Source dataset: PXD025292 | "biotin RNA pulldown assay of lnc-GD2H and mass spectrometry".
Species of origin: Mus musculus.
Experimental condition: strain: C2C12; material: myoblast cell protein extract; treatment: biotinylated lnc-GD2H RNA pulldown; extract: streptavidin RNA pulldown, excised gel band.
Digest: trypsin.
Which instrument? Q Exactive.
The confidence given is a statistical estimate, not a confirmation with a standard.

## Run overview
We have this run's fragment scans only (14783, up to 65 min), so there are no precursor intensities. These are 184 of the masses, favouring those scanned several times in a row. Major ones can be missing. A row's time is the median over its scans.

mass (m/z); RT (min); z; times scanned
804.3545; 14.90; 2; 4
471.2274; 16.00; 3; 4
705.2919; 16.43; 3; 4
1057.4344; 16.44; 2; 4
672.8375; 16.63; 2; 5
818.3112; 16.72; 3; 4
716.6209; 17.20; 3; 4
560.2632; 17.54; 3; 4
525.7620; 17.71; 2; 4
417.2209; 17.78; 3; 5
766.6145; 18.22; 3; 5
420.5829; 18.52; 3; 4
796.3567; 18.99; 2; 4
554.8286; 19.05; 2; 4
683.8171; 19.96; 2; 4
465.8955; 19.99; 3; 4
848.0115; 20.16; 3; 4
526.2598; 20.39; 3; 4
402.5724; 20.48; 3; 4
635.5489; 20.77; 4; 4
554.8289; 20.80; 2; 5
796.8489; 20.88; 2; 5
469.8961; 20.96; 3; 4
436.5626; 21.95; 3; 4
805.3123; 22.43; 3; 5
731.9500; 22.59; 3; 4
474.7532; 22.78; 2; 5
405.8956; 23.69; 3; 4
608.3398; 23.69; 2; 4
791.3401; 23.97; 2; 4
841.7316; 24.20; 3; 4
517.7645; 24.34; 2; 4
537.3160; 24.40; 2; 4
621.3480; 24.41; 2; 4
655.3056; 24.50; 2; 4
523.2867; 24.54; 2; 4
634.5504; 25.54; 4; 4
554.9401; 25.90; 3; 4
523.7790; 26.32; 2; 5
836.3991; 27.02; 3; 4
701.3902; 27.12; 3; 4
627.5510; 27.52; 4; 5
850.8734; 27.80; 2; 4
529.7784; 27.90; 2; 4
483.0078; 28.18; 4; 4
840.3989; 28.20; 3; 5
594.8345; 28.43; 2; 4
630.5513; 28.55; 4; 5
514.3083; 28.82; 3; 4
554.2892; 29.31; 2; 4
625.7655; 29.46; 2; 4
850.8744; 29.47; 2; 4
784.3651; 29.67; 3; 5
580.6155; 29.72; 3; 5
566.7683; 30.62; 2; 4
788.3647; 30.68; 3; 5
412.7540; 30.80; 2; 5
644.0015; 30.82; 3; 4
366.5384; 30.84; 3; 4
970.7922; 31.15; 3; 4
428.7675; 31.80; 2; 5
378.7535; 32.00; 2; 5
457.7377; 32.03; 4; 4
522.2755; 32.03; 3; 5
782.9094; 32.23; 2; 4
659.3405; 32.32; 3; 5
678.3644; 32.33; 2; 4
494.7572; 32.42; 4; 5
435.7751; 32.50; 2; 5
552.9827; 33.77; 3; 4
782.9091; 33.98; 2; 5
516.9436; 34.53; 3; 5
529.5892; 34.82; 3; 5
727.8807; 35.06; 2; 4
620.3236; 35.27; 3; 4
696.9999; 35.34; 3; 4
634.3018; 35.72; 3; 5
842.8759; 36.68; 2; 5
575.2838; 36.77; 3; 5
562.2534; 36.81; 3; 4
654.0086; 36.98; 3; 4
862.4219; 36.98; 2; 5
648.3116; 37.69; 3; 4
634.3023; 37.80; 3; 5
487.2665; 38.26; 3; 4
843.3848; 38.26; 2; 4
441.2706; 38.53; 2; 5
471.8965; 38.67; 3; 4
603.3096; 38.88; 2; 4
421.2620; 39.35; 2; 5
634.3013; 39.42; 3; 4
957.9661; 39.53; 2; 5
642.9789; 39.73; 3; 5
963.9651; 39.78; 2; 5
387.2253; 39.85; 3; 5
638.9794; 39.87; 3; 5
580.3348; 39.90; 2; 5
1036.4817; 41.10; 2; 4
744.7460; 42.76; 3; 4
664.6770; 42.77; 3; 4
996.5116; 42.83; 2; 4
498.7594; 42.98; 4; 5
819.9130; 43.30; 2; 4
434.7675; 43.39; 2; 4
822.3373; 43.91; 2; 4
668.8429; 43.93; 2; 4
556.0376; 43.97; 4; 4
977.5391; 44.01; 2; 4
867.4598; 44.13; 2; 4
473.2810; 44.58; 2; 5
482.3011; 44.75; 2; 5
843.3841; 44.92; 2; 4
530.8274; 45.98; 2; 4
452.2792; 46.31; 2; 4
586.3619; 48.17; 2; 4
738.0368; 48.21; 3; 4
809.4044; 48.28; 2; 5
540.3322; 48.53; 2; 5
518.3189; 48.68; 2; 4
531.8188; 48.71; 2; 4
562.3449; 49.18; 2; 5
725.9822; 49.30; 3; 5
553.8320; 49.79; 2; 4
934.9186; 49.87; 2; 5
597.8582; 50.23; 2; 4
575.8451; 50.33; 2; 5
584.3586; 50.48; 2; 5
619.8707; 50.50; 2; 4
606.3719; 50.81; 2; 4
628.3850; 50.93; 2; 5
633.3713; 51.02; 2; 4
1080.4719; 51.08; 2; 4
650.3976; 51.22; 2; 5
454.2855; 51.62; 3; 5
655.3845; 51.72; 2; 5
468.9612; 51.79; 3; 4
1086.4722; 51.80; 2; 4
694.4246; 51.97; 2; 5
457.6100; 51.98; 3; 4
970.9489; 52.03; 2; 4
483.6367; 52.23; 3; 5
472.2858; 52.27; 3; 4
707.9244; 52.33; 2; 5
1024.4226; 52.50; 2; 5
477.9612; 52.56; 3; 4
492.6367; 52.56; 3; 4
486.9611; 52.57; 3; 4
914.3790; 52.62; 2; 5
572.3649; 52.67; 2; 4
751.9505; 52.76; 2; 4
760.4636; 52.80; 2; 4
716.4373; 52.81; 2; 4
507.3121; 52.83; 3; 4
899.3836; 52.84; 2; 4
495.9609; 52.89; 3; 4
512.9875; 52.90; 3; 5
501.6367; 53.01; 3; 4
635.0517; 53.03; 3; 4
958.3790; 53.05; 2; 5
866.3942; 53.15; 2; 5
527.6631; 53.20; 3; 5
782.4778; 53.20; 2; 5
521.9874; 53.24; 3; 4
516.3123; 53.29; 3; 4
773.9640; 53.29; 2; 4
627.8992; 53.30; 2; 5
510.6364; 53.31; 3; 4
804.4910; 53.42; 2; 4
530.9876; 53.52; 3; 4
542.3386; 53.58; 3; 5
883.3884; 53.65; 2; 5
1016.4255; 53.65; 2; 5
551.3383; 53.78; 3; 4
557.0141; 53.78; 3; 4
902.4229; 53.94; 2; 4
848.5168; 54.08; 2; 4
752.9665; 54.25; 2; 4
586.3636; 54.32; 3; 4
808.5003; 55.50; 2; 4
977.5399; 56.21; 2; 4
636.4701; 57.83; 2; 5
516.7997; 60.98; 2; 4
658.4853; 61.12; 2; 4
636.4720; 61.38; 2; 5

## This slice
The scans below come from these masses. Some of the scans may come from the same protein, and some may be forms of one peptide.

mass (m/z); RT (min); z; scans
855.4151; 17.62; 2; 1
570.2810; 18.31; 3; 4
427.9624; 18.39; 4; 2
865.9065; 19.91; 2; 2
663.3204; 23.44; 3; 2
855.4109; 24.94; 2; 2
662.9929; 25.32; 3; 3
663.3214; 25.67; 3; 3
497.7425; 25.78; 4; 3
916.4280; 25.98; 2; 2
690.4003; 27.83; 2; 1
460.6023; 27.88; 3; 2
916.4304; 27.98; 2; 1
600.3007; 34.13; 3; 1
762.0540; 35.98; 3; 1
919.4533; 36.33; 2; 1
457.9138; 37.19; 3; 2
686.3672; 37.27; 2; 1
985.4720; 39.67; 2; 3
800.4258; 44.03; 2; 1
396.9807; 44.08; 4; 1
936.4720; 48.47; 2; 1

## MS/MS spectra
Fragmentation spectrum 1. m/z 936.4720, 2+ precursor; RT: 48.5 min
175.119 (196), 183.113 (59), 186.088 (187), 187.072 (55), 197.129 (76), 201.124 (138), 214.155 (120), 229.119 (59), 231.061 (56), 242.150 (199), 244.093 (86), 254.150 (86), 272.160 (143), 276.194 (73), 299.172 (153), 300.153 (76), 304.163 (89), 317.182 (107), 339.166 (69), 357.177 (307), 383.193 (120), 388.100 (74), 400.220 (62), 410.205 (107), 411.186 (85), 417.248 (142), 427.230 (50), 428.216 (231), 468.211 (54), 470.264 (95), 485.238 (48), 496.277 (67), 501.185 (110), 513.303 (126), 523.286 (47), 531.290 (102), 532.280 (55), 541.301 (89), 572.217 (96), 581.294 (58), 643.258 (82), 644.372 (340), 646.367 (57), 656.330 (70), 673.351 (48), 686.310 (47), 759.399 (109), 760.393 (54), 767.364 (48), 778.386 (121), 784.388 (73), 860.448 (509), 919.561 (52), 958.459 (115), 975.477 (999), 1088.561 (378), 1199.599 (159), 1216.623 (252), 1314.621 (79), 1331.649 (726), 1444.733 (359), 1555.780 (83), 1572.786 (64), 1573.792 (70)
Rank 1: AN(deam)LQIDQIN(deam)TDLNLER, probability 65%; ANLQ(deam)IDQIN(deam)TDLNLER, probability 35%
Source protein: Myosin-9 (Myh9, Q8VDD5)
Assignments (first sequence): y1 175.119 | y2 304.163 | y3 417.248 | y4 531.290 | y5 644.372 | y6 759.399 | y7 860.448 | y8 975.477 | y9 1088.561 | y10 1216.623 | y11 1331.649 | y12 1444.733 | y13 1572.786 | b2 187.072 | b3 300.153 | b4 428.216 | b5 541.301 | b6 656.330 | b7 784.388 | y3-NH3 400.220 | y8-NH3 958.459 | y10-NH3 1199.599 | y11-NH3 1314.621 | y13-NH3 1555.780 | y13-NH3++ 778.386 | b4-H2O 410.205 | b4-NH3 411.186 | b5-H2O 523.286 | b7-NH3 767.364 | a3 272.160 | a5 513.303 | int(N(deam)L-CO) 201.124 | int(LQ-CO) 214.155 | int(N(deam)L) 229.119 | int(LQ) 242.150 | int(DQ) 244.093 | int(N(deam)LQ) 357.177 | int(N(deam)LQI) 470.264 | int(QIDQ) 485.238 | y13 M+1 1573.792

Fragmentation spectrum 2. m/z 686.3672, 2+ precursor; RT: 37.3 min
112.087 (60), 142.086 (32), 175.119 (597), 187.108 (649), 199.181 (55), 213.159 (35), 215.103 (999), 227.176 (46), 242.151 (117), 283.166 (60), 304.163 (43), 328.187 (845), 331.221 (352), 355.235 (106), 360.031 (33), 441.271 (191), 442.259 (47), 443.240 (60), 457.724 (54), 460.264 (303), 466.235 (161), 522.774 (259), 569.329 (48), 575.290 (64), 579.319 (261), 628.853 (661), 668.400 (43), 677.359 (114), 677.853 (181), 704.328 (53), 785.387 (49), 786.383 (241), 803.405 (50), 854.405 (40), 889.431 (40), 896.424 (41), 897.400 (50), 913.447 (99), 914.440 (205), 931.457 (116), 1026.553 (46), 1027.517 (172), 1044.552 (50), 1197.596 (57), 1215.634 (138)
Rank 1: DVLLQVEDERR, probability 99%
Source protein: Myosin-9 (Myh9, Q8VDD5)
Assignments: y1 175.119 | y2 331.221 | y3 460.264 | y4 575.290 | y5 704.328 | y6 803.405 | y7 931.457 | y7++ 466.235 | y8 1044.552 | y8++ 522.774 | y9++ 579.319 | y10++ 628.853 | b2 215.103 | b3 328.187 | b4 441.271 | b5 569.329 | b6 668.400 | y3-H2O 442.259 | y3-NH3 443.240 | y6-H2O 785.387 | y6-NH3 786.383 | y7-H2O 913.447 | y7-NH3 914.440 | y7-NH3++ 457.724 | y8-NH3 1027.517 | a2 187.108 | parent-H2O++ 677.359 | parent-NH3++ 677.853 | int(LL-CO) 199.181 | int(VL) 213.159 | int(LL) 227.176 | int(LQ) 242.151 | int(LLQ) 355.235 | imm. R-NH3 112.087

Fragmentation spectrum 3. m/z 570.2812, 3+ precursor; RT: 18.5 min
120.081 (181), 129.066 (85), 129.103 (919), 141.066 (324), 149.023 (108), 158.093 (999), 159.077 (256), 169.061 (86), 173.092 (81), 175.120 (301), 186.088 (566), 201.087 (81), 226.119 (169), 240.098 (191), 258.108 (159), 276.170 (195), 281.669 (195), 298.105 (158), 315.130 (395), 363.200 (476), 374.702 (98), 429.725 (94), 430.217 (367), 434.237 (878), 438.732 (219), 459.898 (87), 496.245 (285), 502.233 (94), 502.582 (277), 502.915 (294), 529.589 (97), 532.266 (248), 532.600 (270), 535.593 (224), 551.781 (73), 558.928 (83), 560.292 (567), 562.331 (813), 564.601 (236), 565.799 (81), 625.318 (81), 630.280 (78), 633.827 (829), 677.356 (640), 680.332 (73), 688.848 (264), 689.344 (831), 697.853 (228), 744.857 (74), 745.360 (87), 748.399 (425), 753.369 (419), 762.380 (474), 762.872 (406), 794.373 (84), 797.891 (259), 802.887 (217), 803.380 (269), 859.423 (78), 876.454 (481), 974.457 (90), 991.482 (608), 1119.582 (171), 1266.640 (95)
Rank 1: NAEQFKDQADKASTR, probability 99%
Source protein: Myosin-9 (Myh9, Q8VDD5)
Assignments: y1 175.120 | y2 276.170 | y3 363.200 | y4 434.237 | y5 562.331 | y5++ 281.669 | y6 677.356 | y7 748.399 | y7++ 374.702 | y8 876.454 | y8++ 438.732 | y9 991.482 | y9++ 496.245 | y10 1119.582 | y10++ 560.292 | y11 1266.640 | y11++ 633.827 | y12++ 697.853 | y13++ 762.380 | y14++ 797.891 | y14+++ 532.266 | b2 186.088 | b3 315.130 | y8-NH3 859.423 | y8-H2O++ 429.725 | y8-NH3++ 430.217 | y9-NH3 974.457 | y10-NH3++ 551.781 | y11-NH3++ 625.318 | y12-H2O++ 688.848 | y12-NH3++ 689.344 | y13-H2O++ 753.369 | b2-NH3 169.061 | b3-NH3 298.105 | a2 158.093 | parent-NH3+++ 564.601 | int(AS-H2O) 141.066 | int(AS) 159.077 | int(AE-CO) 173.092 | int(AE) 201.087 | int(EQ-H2O) 240.098 | int(EQ) 258.108 | imm. F 120.081 | y14+++ M+1 532.600

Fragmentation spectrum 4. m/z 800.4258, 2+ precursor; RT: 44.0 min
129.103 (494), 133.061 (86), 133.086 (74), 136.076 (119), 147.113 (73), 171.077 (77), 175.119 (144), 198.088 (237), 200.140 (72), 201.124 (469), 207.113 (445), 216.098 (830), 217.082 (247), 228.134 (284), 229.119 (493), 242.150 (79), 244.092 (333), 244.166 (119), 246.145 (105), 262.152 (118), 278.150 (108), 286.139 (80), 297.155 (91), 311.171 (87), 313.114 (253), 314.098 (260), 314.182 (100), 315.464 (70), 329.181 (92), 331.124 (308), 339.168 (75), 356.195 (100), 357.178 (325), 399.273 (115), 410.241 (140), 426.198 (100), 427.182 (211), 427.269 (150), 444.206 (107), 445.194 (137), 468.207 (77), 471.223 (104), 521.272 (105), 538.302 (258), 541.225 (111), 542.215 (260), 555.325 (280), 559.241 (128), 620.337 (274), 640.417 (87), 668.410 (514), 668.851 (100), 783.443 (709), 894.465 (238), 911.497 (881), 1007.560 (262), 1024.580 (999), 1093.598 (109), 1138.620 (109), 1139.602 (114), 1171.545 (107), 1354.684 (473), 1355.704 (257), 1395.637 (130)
Rank 1: KANLQIDQINTDLN, probability 99%
Source protein: Myosin-9 (Myh9, Q8VDD5)
Assignments: y1 133.061 | y2 246.145 | b2 200.140 | b3 314.182 | b4 427.269 | b5 555.325 | b6 668.410 | b7 783.443 | b8 911.497 | b9 1024.580 | b10 1138.620 | b11++ 620.337 | b12 1354.684 | y2-H2O 228.134 | y2-NH3 229.119 | y4-H2O 444.206 | y4-NH3 445.194 | y5-NH3 559.241 | b3-NH3 297.155 | b4-NH3 410.241 | b5-NH3 538.302 | b8-NH3 894.465 | b9-NH3 1007.560 | b12-H2O++ 668.851 | a4 399.273 | a6 640.417 | int(NT-H2O) 198.088 | int(NT) 216.098 | int(TD) 217.082 | int(LQ) 242.150 | int(DQ) 244.092 | int(INT-H2O) 311.171 | int(NTD-H2O) 313.114 | int(INT) 329.181 | int(NTD) 331.124 | int(NLQ) 356.195 | int(QID) 357.178 | int(DQIN) 471.223

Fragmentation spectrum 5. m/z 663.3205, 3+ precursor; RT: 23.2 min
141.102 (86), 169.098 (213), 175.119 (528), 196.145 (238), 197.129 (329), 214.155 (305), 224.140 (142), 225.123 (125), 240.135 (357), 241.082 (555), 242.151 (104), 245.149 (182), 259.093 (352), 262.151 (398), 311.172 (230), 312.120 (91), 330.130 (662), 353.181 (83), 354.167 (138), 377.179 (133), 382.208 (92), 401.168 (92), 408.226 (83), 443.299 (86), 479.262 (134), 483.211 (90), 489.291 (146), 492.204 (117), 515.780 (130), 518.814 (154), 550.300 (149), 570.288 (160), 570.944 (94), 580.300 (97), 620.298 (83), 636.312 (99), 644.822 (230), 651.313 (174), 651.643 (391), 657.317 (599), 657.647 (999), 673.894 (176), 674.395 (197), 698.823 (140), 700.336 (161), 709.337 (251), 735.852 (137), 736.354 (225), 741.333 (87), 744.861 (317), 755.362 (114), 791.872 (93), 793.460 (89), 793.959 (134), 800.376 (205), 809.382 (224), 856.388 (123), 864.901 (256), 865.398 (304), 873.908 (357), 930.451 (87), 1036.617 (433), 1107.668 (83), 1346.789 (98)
Rank 1: QLEEAEEEAQRAN(deam)ASRR, probability 85%; QLEEAEEEAQ(deam)RANASRR, probability 10%
Source protein: Myosin-9 (Myh9, Q8VDD5)
Assignments (first sequence): y1 175.119 | y4 489.291 | y4++ 245.149 | y9++ 515.780 | y10++ 580.300 | y11++ 644.822 | y12++ 709.337 | y13++ 744.861 | y14++ 809.382 | y15++ 873.908 | y16++ 930.451 | b2 242.151 | y11-NH3++ 636.312 | y12-H2O++ 700.336 | y13-H2O++ 735.852 | y13-NH3++ 736.354 | y14-H2O++ 800.376 | y15-H2O++ 864.901 | y15-NH3++ 865.398 | b2-H2O 224.140 | b2-NH3 225.123 | b3-H2O 353.181 | b3-NH3 354.167 | b4-NH3 483.211 | b13-H2O++ 741.333 | a2 214.155 | parent-H2O+++ 657.317 | parent-NH3+++ 657.647 | int(EE-H2O) 241.082 | int(EE) 259.093 | int(EEA-H2O) 312.120 | int(EEA) 330.130

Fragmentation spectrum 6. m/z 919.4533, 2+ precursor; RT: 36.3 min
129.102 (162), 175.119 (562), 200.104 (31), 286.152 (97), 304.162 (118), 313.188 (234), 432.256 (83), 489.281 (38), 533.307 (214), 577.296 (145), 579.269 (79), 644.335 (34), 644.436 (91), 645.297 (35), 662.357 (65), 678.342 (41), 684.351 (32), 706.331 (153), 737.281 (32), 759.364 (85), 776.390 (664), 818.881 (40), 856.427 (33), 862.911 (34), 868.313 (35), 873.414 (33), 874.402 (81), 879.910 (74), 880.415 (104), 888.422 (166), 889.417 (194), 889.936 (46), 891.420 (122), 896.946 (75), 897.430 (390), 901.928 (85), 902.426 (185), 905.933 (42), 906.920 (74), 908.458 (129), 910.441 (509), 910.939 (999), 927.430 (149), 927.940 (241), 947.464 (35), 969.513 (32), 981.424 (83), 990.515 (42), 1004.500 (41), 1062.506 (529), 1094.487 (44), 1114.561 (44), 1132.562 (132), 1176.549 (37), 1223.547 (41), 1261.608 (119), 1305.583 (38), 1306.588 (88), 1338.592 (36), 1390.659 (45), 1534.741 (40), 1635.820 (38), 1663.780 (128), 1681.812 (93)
Rank 1: IAQLEEQLDNETKER and a sodium ion in place of a proton (+21.982 Da), position not fixed by the fragments, probability 90%
Source protein: Myosin-9 (Myh9, Q8VDD5)
Assignments: y1 175.119 | y2 304.162 | y3 432.256 | y4 533.307 | y5 662.357 | y6 776.390 | y7 891.420 | y8 1004.500 | y9 1132.562 | y10 1261.608 | y14++ 862.911 | b3 313.188 | b5 577.296 | b6 706.331 | b9 1062.506 | b10 1176.549 | b11 1305.583 | b13 1534.741 | b14 1663.780 | y2-H2O 286.152 | y5-H2O 644.335 | y6-NH3 759.364 | y7-H2O 873.414 | y7-NH3 874.402 | y9-H2O 1114.561 | y13-NH3++ 818.881 | a6 678.342 | parent-H2O++ 910.441 | parent-NH3++ 910.939 | int(AQ) 200.104

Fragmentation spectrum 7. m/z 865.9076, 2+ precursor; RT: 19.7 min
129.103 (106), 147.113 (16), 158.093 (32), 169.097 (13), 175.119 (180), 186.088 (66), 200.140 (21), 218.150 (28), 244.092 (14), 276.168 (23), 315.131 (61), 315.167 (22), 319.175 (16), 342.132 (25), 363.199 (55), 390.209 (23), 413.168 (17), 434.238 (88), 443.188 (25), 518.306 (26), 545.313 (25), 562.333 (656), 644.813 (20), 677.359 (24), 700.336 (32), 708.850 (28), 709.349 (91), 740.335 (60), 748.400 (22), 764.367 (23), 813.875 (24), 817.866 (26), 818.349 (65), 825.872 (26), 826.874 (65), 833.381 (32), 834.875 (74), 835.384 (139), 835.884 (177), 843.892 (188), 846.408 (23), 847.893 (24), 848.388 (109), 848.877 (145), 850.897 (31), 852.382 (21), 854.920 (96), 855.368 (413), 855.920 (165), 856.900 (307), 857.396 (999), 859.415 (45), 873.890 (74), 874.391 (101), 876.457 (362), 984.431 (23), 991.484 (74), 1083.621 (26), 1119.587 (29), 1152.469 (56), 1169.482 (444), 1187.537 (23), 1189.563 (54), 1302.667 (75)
Rank 1: none found

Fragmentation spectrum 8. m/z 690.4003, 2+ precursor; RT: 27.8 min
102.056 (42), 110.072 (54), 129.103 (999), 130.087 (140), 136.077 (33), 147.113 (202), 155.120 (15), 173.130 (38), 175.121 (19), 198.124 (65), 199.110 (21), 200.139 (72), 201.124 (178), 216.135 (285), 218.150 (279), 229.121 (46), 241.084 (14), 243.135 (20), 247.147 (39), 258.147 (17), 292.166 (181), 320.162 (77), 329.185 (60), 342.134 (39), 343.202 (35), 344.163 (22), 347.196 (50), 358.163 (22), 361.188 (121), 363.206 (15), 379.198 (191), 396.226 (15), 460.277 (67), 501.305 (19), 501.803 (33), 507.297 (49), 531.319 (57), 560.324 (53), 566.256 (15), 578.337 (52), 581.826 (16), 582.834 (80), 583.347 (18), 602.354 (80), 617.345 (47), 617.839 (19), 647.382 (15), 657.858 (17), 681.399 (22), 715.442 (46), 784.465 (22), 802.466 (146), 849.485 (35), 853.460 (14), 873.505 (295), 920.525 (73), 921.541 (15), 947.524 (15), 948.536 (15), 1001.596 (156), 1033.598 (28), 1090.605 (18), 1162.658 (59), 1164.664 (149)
Rank 1: SKYKASIAALEAK, probability 99%
Source protein: Myosin-9 (Myh9, Q8VDD5)
Assignments: y1 147.113 | y2 218.150 | y3 347.196 | y4 460.277 | y5 531.319 | y6 602.354 | y7 715.442 | y8 802.466 | y9 873.505 | y10 1001.596 | y10++ 501.305 | y11 1164.664 | y11++ 582.834 | b2 216.135 | b3 379.198 | b4 507.297 | b5 578.337 | b8 849.485 | b9 920.525 | b10 1033.598 | b11 1162.658 | b11++ 581.826 | b12++ 617.345 | y1-H2O 129.103 | y1-NH3 130.087 | y2-H2O 200.139 | y2-NH3 201.124 | y3-H2O 329.185 | y8-H2O 784.465 | b2-H2O 198.124 | b2-NH3 199.110 | b3-H2O 361.188 | b5-H2O 560.324 | parent-H2O++ 681.399 | int(LE) 243.135 | int(KY) 292.166 | int(YKA) 363.206 | imm. E 102.056 | imm. Y 136.077

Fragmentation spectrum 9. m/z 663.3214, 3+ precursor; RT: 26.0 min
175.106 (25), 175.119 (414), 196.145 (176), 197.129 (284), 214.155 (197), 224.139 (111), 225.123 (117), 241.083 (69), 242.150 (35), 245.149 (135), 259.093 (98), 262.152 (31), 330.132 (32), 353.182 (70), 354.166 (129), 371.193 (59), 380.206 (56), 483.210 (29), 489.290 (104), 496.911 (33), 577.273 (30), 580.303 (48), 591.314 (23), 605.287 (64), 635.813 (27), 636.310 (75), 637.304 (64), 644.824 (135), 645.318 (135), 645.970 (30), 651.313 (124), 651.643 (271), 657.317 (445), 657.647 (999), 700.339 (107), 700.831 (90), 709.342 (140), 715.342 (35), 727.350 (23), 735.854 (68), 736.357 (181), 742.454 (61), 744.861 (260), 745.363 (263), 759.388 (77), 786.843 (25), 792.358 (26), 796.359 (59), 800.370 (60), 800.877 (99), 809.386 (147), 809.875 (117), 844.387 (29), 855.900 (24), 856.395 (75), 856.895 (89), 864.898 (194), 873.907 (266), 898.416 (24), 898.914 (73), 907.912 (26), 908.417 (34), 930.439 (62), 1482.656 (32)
The same precursor as scan 5, but 3 min later. Shared peaks include that scan's y4++, y10++, y11++, y12++, y13++, y14++, y15++ and y16++.
Rank 1: QLEEAEEEAQRAN(deam)ASRR, probability 90%; QLEEAEEEAQ(deam)RANASRR, probability 5%
Source protein: Myosin-9 (Myh9, Q8VDD5)
Assignments (first sequence): y1 175.119 | y4 489.290 | y4++ 245.149 | y10++ 580.303 | y11++ 644.824 | y12++ 709.342 | y13++ 744.861 | y14++ 809.386 | y15++ 873.907 | y16++ 930.439 | b2 242.150 | b3 371.193 | y11-H2O++ 635.813 | y11-NH3++ 636.310 | y12-H2O++ 700.339 | y12-NH3++ 700.831 | y13-H2O++ 735.854 | y13-NH3++ 736.357 | y14-H2O++ 800.370 | y14-NH3++ 800.877 | y15-H2O++ 864.898 | b2-H2O 224.139 | b2-NH3 225.123 | b3-H2O 353.182 | b3-NH3 354.166 | b4-NH3 483.210 | b16-H2O++ 898.416 | b16-NH3++ 898.914 | a2 214.155 | parent-H2O+++ 657.317 | parent-NH3+++ 657.647 | int(EE-H2O) 241.083 | int(EE) 259.093 | int(EEA) 330.132 | y13++ M+1 745.363

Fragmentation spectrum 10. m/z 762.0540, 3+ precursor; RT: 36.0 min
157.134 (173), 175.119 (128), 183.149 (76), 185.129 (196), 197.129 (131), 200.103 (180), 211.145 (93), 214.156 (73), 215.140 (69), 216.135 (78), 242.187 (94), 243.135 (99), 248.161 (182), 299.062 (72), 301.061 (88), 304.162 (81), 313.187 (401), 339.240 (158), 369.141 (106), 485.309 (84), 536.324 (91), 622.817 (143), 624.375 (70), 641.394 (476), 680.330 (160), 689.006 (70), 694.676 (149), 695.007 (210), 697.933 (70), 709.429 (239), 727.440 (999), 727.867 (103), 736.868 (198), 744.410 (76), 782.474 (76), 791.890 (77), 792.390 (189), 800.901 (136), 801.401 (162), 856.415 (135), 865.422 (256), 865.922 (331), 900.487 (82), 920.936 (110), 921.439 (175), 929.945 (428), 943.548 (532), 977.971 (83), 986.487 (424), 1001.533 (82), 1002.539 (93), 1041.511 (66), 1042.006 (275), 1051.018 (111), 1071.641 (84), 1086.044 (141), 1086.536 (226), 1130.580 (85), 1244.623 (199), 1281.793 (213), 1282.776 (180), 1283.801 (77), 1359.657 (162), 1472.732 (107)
Rank 1: IAQLEEQLDNETKERQ(-nh3)AASK, probability 65%; other, probability 35%
Source protein: Myosin-9 (Myh9, Q8VDD5), if the peptide is right
Assignments: y8 900.487 | y9 1001.533 | y10 1130.580 | y11 1244.623 | y11++ 622.817 | y12 1359.657 | y12++ 680.330 | y13 1472.732 | y13++ 736.868 | y14++ 800.901 | y15++ 865.422 | y16++ 929.945 | y17++ 986.487 | b2 185.129 | b3 313.187 | y2-H2O 216.135 | y13-H2O++ 727.867 | y14-H2O++ 791.890 | y14-NH3++ 792.390 | y15-H2O++ 856.415 | y16-H2O++ 920.936 | y17-NH3++ 977.971 | y18-H2O++ 1041.511 | y18-NH3++ 1042.006 | a2 157.134 | int(AQ) 200.103 | int(LE-CO) 215.140 | int(LE) 243.135 | y14++ M+1 801.401 | y15++ M+1 865.922 | y16-H2O++ M+1 921.439 | y9 M+1 1002.539

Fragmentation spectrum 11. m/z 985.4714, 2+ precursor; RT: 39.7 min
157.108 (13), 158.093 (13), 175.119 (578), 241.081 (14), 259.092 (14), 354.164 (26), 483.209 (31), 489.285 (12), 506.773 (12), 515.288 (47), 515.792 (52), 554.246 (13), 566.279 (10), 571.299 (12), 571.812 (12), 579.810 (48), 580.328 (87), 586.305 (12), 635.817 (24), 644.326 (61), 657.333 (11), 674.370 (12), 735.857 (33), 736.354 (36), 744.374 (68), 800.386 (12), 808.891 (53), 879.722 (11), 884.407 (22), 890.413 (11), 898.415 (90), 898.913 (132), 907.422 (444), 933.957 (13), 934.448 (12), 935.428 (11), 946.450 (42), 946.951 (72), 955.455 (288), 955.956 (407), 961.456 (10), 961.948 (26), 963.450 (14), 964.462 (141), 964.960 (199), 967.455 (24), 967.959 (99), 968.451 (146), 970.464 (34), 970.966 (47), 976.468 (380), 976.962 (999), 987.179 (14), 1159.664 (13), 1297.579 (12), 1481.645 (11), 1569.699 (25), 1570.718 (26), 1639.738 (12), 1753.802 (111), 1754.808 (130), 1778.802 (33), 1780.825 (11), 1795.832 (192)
Rank 1: (pyro)-QLEEAEEEAQRANASRR, probability 99%
Source protein: Myosin-9 (Myh9, Q8VDD5)
Assignments: y1 175.119 | y4 489.285 | y6 674.370 | y9++ 515.288 | y10++ 579.810 | y11++ 644.326 | y13++ 744.374 | y14++ 808.891 | b3 354.164 | b4 483.209 | b5 554.246 | b13 1481.645 | b15 1639.738 | b16 1795.832 | b16++ 898.415 | y1-H2O 157.108 | y1-NH3 158.093 | y5-NH3 586.305 | y9-NH3++ 506.773 | y10-NH3++ 571.299 | y11-NH3++ 635.817 | y13-NH3++ 735.857 | y14-NH3++ 800.386 | b16-NH3 1778.802 | parent-H2O++ 976.468 | parent-NH3++ 976.962 | int(EE-H2O) 241.081 | int(EE) 259.092 | y9++ M+1 515.792 | y13-NH3++ M+1 736.354 | b16++ M+1 898.913

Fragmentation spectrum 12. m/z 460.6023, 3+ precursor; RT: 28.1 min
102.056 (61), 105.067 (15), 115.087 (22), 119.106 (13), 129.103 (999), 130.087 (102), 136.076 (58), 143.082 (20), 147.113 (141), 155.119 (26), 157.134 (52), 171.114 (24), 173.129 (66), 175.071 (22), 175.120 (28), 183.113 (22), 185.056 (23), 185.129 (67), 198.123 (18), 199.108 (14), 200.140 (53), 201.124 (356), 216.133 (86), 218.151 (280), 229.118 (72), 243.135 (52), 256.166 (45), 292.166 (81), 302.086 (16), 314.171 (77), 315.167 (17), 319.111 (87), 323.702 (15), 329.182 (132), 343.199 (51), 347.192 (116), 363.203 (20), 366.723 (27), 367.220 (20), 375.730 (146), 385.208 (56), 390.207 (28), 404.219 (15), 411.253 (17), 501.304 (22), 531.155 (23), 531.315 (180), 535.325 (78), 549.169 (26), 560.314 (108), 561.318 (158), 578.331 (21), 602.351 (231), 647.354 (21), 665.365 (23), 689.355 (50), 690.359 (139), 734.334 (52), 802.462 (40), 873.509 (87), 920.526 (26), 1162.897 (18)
Same neutral mass as scan 8, at another charge and at about the same time. Recurring here: scan 8's y1, y2, y3, y5, y6, y8, y9 and y10++.
Rank 1: SKYKASIAALEAK, probability 99%
Source protein: Myosin-9 (Myh9, Q8VDD5)
Assignments: y1 147.113 | y2 218.151 | y3 347.192 | y5 531.315 | y6 602.351 | y8 802.462 | y9 873.509 | y10++ 501.304 | b2 216.133 | b5 578.331 | b6 665.365 | b9 920.526 | y1-H2O 129.103 | y1-NH3 130.087 | y2-H2O 200.140 | y2-NH3 201.124 | y3-H2O 329.182 | b2-H2O 198.123 | b2-NH3 199.108 | b5-H2O 560.314 | b6-H2O 647.354 | int(AA-CO) 115.087 | int(AA) 143.082 | int(IA-CO) 157.134 | int(IA) 185.129 | int(LE) 243.135 | int(IAA) 256.166 | int(KY) 292.166 | int(ALE) 314.171 | int(ASIA) 343.199 | int(YKA) 363.203 | int(AALE) 385.208 | imm. E 102.056 | imm. Y 136.076

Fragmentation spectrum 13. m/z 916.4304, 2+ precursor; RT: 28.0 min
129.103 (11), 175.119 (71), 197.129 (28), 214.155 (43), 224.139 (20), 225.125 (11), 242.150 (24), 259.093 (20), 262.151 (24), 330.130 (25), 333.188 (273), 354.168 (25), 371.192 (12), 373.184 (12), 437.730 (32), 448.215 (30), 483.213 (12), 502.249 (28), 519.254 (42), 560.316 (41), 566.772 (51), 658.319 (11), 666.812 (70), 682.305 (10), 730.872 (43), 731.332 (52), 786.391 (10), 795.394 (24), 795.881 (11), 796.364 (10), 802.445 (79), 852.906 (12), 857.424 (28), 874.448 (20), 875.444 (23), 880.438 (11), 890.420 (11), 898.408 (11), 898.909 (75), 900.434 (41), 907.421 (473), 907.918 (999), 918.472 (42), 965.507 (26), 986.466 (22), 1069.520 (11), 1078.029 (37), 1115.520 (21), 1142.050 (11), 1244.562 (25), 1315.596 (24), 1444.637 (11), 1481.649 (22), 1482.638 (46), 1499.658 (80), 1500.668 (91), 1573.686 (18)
Compared with scan 5, the neutral mass is about 156.09 Da lighter. Shared peaks include scan 5's b2 and y1. Moved by the same mass, divided by the ion's charge: scan 5's y4 to 333.188 (y3 here), y9++ to 437.730 (y8++ here), y10++ to 502.249 (y9++ here), y11++ to 566.772 (y10++ here), y13++ to 666.812 (y12++ here).
Rank 1: QLEEAEEEAQRAN(deam)ASR, probability 99%
Source protein: Myosin-9 (Myh9, Q8VDD5)
Assignments: y1 175.119 | y2 262.151 | y3 333.188 | y4 448.215 | y5 519.254 | y8 874.448 | y8++ 437.730 | y9++ 502.249 | y10++ 566.772 | y12++ 666.812 | y13++ 731.332 | b2 242.150 | b3 371.192 | b13 1499.658 | y7-NH3 786.391 | y8-NH3 857.424 | y9-NH3 986.466 | y10-NH3 1115.520 | y11-NH3 1244.562 | y12-NH3 1315.596 | y13-NH3 1444.637 | y14-NH3 1573.686 | b2-H2O 224.139 | b2-NH3 225.125 | b3-NH3 354.168 | b4-NH3 483.213 | b6-H2O 682.305 | b13-H2O 1481.649 | b13-NH3 1482.638 | a2 214.155 | parent-H2O++ 907.421 | parent-NH3++ 907.918 | int(EE) 259.093 | int(EEA) 330.130 | b13 M+1 1500.668

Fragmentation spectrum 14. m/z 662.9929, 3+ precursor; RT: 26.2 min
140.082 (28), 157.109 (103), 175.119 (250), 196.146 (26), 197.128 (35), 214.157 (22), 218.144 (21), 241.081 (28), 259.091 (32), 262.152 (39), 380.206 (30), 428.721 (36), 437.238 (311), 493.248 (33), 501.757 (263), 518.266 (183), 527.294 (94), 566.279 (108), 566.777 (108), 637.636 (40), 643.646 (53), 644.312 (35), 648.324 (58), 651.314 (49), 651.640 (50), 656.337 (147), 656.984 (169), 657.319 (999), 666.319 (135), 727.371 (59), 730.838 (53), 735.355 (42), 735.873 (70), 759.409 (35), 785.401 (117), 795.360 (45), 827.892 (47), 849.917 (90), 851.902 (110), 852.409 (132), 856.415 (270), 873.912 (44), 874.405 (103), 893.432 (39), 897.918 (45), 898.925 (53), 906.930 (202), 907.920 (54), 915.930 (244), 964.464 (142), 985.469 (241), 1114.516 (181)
Rank 1: RQLEEAEEEAQRANASR, probability 99%
Source protein: Myosin-9 (Myh9, Q8VDD5)
Assignments: y1 175.119 | y2 262.152 | y5 518.266 | y8++ 437.238 | y9++ 501.757 | y10++ 566.279 | y12++ 666.319 | y13++ 730.838 | y14++ 795.360 | y15++ 851.902 | y16++ 915.930 | b4 527.294 | b5 656.337 | b6 727.371 | b7 856.415 | b8 985.469 | b9 1114.516 | b12++ 735.355 | b14++ 827.892 | b16++ 906.930 | y1-H2O 157.109 | y7-NH3 785.401 | y8-NH3++ 428.721 | y9-NH3++ 493.248 | b16-H2O++ 897.918 | parent-H2O+++ 656.984 | parent-NH3+++ 657.319 | int(EE-H2O) 241.081 | int(EE) 259.091 | y10++ M+1 566.777 | y15++ M+1 852.409

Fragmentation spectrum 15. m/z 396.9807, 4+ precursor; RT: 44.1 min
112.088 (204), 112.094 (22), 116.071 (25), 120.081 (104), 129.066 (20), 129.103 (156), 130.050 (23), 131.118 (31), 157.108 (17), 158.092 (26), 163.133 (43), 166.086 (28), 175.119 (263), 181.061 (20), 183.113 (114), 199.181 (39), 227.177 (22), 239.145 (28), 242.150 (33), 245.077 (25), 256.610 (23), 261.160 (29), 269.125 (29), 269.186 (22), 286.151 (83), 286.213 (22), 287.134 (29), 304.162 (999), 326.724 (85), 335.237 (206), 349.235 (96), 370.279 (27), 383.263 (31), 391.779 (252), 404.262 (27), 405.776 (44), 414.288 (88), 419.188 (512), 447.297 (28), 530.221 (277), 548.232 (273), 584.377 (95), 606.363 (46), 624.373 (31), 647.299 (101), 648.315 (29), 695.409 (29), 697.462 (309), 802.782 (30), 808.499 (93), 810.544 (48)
Rank 1: KLKDVLLQVEDER, probability 99%
Source protein: Myosin-9 (Myh9, Q8VDD5)
Assignments: y1 175.119 | y2 304.162 | y3 419.188 | y4 548.232 | y5 647.299 | b3 370.279 | b5 584.377 | b6 697.462 | b6++ 349.235 | b7 810.544 | b7++ 405.776 | y1-H2O 157.108 | y1-NH3 158.092 | y2-H2O 286.151 | y2-NH3 287.134 | y4-H2O 530.221 | int(LL-CO) 199.181 | int(LL) 227.177 | int(LQ) 242.150 | int(ED) 245.077 | imm. R-NH3 112.088

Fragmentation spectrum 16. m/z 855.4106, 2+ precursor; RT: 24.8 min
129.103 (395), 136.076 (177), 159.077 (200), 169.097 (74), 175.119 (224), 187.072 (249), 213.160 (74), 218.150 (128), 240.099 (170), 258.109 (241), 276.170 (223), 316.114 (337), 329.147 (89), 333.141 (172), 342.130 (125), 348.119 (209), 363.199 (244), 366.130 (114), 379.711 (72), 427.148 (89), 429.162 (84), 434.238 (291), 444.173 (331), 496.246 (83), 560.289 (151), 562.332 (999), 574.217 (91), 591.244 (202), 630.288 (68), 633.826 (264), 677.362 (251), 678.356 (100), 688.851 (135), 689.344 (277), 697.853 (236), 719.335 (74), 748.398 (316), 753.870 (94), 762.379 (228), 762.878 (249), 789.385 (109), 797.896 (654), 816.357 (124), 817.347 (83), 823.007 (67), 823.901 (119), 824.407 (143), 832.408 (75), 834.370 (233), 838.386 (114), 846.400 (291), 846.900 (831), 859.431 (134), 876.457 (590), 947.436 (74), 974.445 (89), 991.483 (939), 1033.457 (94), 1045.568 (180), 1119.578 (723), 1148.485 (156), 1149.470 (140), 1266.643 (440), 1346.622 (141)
Relative to scan 3, this peptide measures about 0.98 Da heavier. The peaks in common include scan 3's y9++, y10, y10++, y11, y11++, y12++, y13++ and y14++. Moved by the same mass: that scan's b2 to 187.072, b3 to 316.114.
Rank 1: N(deam)AEQFKDQADKASTR, probability 99%
Source protein: Myosin-9 (Myh9, Q8VDD5)
Assignments: y1 175.119 | y2 276.170 | y3 363.199 | y4 434.238 | y5 562.332 | y6 677.362 | y7 748.398 | y8 876.457 | y9 991.483 | y9++ 496.246 | y10 1119.578 | y10++ 560.289 | y11 1266.643 | y11++ 633.826 | y12++ 697.853 | y13++ 762.379 | y14++ 797.896 | b2 187.072 | b3 316.114 | b4 444.173 | b5 591.244 | b6 719.335 | b7 834.370 | b9 1033.457 | b10 1148.485 | y8-NH3 859.431 | y9-NH3 974.445 | y12-H2O++ 688.851 | y12-NH3++ 689.344 | y13-NH3++ 753.870 | y14-NH3++ 789.385 | b4-NH3 427.148 | b5-NH3 574.217 | b7-H2O 816.357 | b7-NH3 817.347 | b11-NH3++ 630.288 | a2 159.077 | parent-H2O++ 846.400 | parent-NH3++ 846.900 | int(EQ-H2O) 240.099 | int(EQ) 258.109 | int(AEQ) 329.147 | y13++ M+1 762.878

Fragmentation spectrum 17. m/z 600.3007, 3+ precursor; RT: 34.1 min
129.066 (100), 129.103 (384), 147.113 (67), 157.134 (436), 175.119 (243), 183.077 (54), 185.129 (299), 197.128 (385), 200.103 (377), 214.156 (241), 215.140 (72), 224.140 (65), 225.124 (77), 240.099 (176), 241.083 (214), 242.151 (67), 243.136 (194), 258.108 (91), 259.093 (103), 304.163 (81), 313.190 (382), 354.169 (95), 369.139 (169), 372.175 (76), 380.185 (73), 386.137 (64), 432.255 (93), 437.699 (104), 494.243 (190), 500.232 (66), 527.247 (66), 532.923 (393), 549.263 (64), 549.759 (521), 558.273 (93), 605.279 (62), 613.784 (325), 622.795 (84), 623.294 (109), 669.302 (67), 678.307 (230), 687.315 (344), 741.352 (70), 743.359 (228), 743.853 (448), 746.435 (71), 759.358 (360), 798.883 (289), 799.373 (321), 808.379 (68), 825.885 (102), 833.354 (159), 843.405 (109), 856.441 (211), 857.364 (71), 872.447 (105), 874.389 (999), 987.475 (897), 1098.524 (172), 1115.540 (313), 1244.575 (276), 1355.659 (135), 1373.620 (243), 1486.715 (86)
Compared with scan 6, the neutral mass is about 39.01 Da lighter. Recurring here: that scan's b3, y1, y2 and y3. Moved by the same mass, divided by the ion's charge: scan 6's y14++ to 843.405.
Rank 1: IAQLEEQLDN(-nh3)ETKER, probability 70%; other, probability 30%
Source protein: Myosin-9 (Myh9, Q8VDD5), if the peptide is right
Assignments: y1 175.119 | y2 304.163 | y3 432.255 | y6 759.358 | y6++ 380.185 | y7 874.389 | y7++ 437.699 | y8 987.475 | y8++ 494.243 | y9 1115.540 | y9++ 558.273 | y10 1244.575 | y10++ 622.795 | y11 1373.620 | y11++ 687.315 | y12 1486.715 | y12++ 743.853 | y14++ 843.405 | b2 185.129 | b3 313.190 | y6-H2O 741.352 | y7-NH3 857.364 | y9-NH3 1098.524 | y9-H2O++ 549.263 | y9-NH3++ 549.759 | y10-H2O++ 613.784 | y11-H2O++ 678.307 | y13-H2O++ 798.883 | y13-NH3++ 799.373 | a2 157.134 | int(AQ) 200.103 | int(QL-CO) 214.156 | int(LE-CO) 215.140 | int(LE-H2O) 225.124 | int(EQ-H2O) 240.099 | int(EE-H2O) 241.083 | int(QL) 242.151 | int(LE) 243.136 | int(EQ) 258.108 | int(EE) 259.093 | int(LEE-H2O) 354.169 | int(LEE) 372.175 | y10++ M+1 623.294

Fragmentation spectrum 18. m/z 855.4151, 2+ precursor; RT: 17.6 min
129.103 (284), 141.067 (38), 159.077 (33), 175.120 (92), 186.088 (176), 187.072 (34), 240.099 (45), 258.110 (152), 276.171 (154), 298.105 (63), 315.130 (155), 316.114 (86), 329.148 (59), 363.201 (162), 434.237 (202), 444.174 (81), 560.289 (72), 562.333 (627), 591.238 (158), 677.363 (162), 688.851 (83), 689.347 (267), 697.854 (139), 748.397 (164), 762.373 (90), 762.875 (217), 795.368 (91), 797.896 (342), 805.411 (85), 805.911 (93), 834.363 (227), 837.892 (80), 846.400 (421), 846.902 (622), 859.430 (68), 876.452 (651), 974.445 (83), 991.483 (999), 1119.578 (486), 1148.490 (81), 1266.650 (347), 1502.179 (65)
The same precursor as scan 16, but 7 min earlier. Shared peaks include that scan's y8, y9, y10, y10++, y11, y12++, y13++ and y14++.
Rank 1: N(deam)AEQFKDQADKASTR, probability 90%
Source protein: Myosin-9 (Myh9, Q8VDD5)
Assignments: y1 175.120 | y2 276.171 | y3 363.201 | y4 434.237 | y5 562.333 | y6 677.363 | y7 748.397 | y8 876.452 | y9 991.483 | y10 1119.578 | y10++ 560.289 | y11 1266.650 | y12++ 697.854 | y13++ 762.373 | y14++ 797.896 | b2 187.072 | b3 316.114 | b4 444.174 | b5 591.238 | b7 834.363 | b10 1148.490 | y8-NH3 859.430 | y9-NH3 974.445 | y12-H2O++ 688.851 | y12-NH3++ 689.347 | b3-H2O 298.105 | a2 159.077 | parent-H2O++ 846.400 | parent-NH3++ 846.902 | int(EQ-H2O) 240.099 | int(EQ) 258.110 | int(DQA) 315.130 | int(AEQ) 329.148

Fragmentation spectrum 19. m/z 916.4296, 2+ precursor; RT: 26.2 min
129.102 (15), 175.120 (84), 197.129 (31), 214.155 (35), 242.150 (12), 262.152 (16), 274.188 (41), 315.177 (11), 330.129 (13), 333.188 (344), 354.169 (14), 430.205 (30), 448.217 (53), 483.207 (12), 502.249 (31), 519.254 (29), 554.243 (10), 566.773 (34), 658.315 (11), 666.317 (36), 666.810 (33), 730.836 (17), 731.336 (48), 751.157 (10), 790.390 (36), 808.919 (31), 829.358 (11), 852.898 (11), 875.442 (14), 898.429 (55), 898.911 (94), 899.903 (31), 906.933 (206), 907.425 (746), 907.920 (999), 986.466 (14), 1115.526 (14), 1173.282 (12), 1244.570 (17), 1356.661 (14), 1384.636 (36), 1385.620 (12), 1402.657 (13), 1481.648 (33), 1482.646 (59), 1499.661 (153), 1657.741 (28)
The same precursor as scan 13, but 2 min earlier. The peaks in common include that scan's y2, y3, y4, y5, y9++, y10++, y12++ and y13++.
Rank 1: QLEEAEEEAQRAN(deam)ASR, probability 99%
Source protein: Myosin-9 (Myh9, Q8VDD5)
Assignments: y1 175.120 | y2 262.152 | y3 333.188 | y4 448.217 | y5 519.254 | y9++ 502.249 | y10++ 566.773 | y12++ 666.810 | y13++ 731.336 | b2 242.150 | b7 829.358 | b12 1384.636 | b13 1499.661 | b15 1657.741 | y3-H2O 315.177 | y4-H2O 430.205 | y9-NH3 986.466 | y11-NH3 1244.570 | b3-NH3 354.169 | b4-NH3 483.207 | b5-NH3 554.243 | b13-H2O 1481.648 | b13-NH3 1482.646 | a2 214.155 | parent-H2O++ 907.425 | parent-NH3++ 907.920 | int(EEA) 330.129

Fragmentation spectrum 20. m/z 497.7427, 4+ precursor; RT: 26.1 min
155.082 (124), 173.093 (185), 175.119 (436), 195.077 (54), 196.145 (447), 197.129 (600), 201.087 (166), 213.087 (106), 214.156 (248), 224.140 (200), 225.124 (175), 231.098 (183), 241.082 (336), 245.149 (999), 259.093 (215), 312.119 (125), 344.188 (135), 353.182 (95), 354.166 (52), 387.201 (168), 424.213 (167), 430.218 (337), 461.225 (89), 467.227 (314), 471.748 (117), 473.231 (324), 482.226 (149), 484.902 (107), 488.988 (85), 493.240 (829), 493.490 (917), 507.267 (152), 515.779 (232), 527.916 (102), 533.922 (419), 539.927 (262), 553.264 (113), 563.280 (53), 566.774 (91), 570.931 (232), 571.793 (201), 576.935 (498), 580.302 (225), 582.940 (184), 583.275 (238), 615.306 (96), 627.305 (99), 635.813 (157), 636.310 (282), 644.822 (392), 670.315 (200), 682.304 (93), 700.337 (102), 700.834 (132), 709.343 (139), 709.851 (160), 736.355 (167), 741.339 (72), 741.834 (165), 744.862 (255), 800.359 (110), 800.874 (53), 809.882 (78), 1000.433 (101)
The same neutral mass as scan 9, in a different charge state and at about the same time. Recurring here: that scan's y1, y4++, y10++, y11++, y12++ and y13++.
Rank 1: QLEEAEEEAQRAN(deam)ASRR, probability 95%
Source protein: Myosin-9 (Myh9, Q8VDD5)
Assignments: y1 175.119 | y4++ 245.149 | y9++ 515.779 | y9+++ 344.188 | y10++ 580.302 | y10+++ 387.201 | y11++ 644.822 | y11+++ 430.218 | y12++ 709.343 | y12+++ 473.231 | y13++ 744.862 | y14+++ 539.927 | y15+++ 582.940 | y8-NH3++ 471.748 | y9-NH3++ 507.267 | y10-NH3++ 571.793 | y11-H2O++ 635.813 | y11-NH3++ 636.310 | y12-H2O++ 700.337 | y12-NH3++ 700.834 | y13-NH3++ 736.355 | y14-NH3++ 800.874 | b2-H2O 224.140 | b2-NH3 225.124 | b3-H2O 353.182 | b3-NH3 354.166 | b4-H2O 482.226 | b5-H2O 553.264 | b6-H2O 682.304 | a2 214.156 | parent-H2O++++ 493.240 | parent-NH3++++ 493.490 | int(EA-CO) 173.093 | int(EA) 201.087 | int(EE-CO) 231.098 | int(EE-H2O) 241.082 | int(EE) 259.093 | y15+++ M+1 583.275 | y12++ M+1 709.851

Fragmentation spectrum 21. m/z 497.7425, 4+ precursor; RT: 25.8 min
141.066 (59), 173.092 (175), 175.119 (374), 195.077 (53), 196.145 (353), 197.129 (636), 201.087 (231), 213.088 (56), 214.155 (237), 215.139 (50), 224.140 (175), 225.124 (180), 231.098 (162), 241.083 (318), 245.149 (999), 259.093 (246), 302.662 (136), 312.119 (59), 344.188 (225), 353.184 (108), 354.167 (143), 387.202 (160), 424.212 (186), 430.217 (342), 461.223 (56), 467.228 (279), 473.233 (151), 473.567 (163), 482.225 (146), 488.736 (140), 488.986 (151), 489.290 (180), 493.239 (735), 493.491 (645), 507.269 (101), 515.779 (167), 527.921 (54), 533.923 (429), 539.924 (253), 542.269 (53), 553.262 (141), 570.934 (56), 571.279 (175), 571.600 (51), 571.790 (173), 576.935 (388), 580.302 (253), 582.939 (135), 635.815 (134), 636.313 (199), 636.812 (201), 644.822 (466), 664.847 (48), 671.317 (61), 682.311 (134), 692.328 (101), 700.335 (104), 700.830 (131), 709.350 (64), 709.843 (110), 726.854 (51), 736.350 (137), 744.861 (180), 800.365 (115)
The same precursor as scan 20 and at about the same time. Shared peaks include that scan's y10+++, y11++, y11+++, y12++, y12+++, y13++, y14+++ and y15+++.
Rank 1: QLEEAEEEAQRAN(deam)ASRR, probability 98%
Source protein: Myosin-9 (Myh9, Q8VDD5)
Assignments: y1 175.119 | y4 489.290 | y4++ 245.149 | y5++ 302.662 | y9++ 515.779 | y9+++ 344.188 | y10++ 580.302 | y10+++ 387.202 | y11++ 644.822 | y11+++ 430.217 | y12++ 709.350 | y12+++ 473.233 | y13++ 744.861 | y14+++ 539.924 | y15+++ 582.939 | b5 571.279 | y9-NH3++ 507.269 | y10-NH3++ 571.790 | y11-H2O++ 635.815 | y11-NH3++ 636.313 | y12-H2O++ 700.335 | y12-NH3++ 700.830 | y13-NH3++ 736.350 | b2-H2O 224.140 | b2-NH3 225.124 | b3-H2O 353.184 | b3-NH3 354.167 | b4-H2O 482.225 | b5-H2O 553.262 | b6-H2O 682.311 | a2 214.155 | parent-H2O++++ 493.239 | parent-NH3++++ 493.491 | int(EA-CO) 173.092 | int(EA) 201.087 | int(EE-CO) 231.098 | int(EE-H2O) 241.083 | int(EE) 259.093 | y12+++ M+1 473.567 | y11-NH3++ M+1 636.812

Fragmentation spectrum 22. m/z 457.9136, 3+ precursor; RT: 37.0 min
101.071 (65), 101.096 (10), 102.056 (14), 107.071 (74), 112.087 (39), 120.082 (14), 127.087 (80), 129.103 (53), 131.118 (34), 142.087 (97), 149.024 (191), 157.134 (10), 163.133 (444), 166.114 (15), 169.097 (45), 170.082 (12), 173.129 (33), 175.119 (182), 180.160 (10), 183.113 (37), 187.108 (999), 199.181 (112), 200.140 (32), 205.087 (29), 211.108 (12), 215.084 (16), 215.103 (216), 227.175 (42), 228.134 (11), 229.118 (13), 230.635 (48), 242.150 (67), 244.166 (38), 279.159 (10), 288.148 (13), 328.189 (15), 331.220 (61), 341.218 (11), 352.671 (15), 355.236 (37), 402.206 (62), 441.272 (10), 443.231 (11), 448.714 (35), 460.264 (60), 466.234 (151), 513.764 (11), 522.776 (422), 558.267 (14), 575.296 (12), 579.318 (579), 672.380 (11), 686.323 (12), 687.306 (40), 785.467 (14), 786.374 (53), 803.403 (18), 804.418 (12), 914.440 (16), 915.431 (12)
Same neutral mass as scan 2, in a different charge state and at about the same time. Shared peaks include scan 2's y1, y2, y3, y4, y6, y7++, y8++ and y9++.
Rank 1: DVLLQVEDERR, probability 99%
Source protein: Myosin-9 (Myh9, Q8VDD5)
Assignments: y1 175.119 | y2 331.220 | y2++ 166.114 | y3 460.264 | y3++ 230.635 | y4 575.296 | y4++ 288.148 | y5++ 352.671 | y6 803.403 | y6++ 402.206 | y7++ 466.234 | y8++ 522.776 | y9++ 579.318 | b2 215.103 | b3 328.189 | b4 441.272 | y4-NH3 558.267 | y5-H2O 686.323 | y5-NH3 687.306 | y6-NH3 786.374 | y7-NH3 914.440 | a2 187.108 | int(LL-CO) 199.181 | int(QV-CO) 200.140 | int(VE-H2O) 211.108 | int(LL) 227.175 | int(QV) 228.134 | int(VE) 229.118 | int(LQ) 242.150 | int(LQV) 341.218 | int(LLQ) 355.236 | imm. Q 101.071 | imm. E 102.056 | imm. R-NH3 112.087

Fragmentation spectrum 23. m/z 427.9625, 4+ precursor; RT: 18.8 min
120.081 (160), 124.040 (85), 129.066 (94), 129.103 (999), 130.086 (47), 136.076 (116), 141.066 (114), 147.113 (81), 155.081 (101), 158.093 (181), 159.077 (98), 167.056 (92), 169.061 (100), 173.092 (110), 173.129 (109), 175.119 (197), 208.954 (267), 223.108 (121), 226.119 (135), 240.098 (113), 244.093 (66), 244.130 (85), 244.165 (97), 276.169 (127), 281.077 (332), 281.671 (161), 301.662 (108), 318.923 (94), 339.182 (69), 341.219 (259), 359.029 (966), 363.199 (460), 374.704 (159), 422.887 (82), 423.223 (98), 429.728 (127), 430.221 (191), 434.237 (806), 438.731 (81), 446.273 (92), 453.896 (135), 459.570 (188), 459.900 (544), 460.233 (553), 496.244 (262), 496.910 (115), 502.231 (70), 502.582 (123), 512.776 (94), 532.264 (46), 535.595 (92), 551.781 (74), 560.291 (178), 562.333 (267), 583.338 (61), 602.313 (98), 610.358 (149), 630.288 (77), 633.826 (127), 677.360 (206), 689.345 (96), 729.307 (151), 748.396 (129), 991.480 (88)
The same neutral mass as scan 3, at another charge and at about the same time. The peaks in common include scan 3's y7, y7++, y8++, y9, y9++, y10++, y11++ and y14+++.
Rank 1: NAEQFKDQADKASTR, probability 99%
Source protein: Myosin-9 (Myh9, Q8VDD5)
Assignments: y1 175.119 | y2 276.169 | y3 363.199 | y4 434.237 | y5 562.333 | y5++ 281.671 | y6 677.360 | y6++ 339.182 | y7 748.396 | y7++ 374.704 | y8++ 438.731 | y9 991.480 | y9++ 496.244 | y10++ 560.291 | y11++ 633.826 | y11+++ 422.887 | y14+++ 532.264 | y8-H2O++ 429.728 | y8-NH3++ 430.221 | y10-NH3++ 551.781 | y12-NH3++ 689.345 | b2-NH3 169.061 | a2 158.093 | imm. F 120.081 | y11+++ M+1 423.223

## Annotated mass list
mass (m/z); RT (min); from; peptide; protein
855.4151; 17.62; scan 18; N(deam)AEQFKDQADKASTR; Myh9
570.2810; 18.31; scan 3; NAEQFKDQADKASTR; Myh9
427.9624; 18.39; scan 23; NAEQFKDQADKASTR; Myh9
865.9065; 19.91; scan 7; unknown; -
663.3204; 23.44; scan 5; QLEEAEEEAQRAN(deam)ASRR (site uncertain); Myh9
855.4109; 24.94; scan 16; N(deam)AEQFKDQADKASTR; Myh9
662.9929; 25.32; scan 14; RQLEEAEEEAQRANASR; Myh9
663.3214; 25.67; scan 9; QLEEAEEEAQRAN(deam)ASRR (site uncertain); Myh9
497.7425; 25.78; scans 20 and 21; QLEEAEEEAQRAN(deam)ASRR; Myh9
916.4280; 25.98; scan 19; QLEEAEEEAQRAN(deam)ASR; Myh9
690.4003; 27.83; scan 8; SKYKASIAALEAK; Myh9
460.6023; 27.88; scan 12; SKYKASIAALEAK; Myh9
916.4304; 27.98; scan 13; QLEEAEEEAQRAN(deam)ASR; Myh9
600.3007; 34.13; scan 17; IAQLEEQLDN(-nh3)ETKER (uncertain); Myh9, if the peptide is right
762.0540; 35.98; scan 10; IAQLEEQLDNETKERQ(-nh3)AASK (uncertain); Myh9, if the peptide is right
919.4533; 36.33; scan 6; IAQLEEQLDNETKER plus a sodium ion in place of a proton (+21.982 Da), site not determined; Myh9
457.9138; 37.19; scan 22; DVLLQVEDERR; Myh9
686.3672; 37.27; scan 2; DVLLQVEDERR; Myh9
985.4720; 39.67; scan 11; (pyro)-QLEEAEEEAQRANASRR; Myh9
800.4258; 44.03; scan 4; KANLQIDQINTDLN; Myh9
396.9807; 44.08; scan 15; KLKDVLLQVEDER; Myh9
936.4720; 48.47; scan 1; AN(deam)LQIDQIN(deam)TDLNLER (site uncertain); Myh9

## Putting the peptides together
- Scans 1, 2, 3, 4, 5, 6, 8, 9, 11, 12, 13, 14, 15, 16, 18, 19, 20, 21, 22 and 23: 10 peptides of Myosin-9 (Myh9, Q8VDD5). These scans cover residues 1754-1770, 1803-1830, 1843-1871 and 1877-1894 of its 1960 residues. Scans 10 and 17 may belong here too.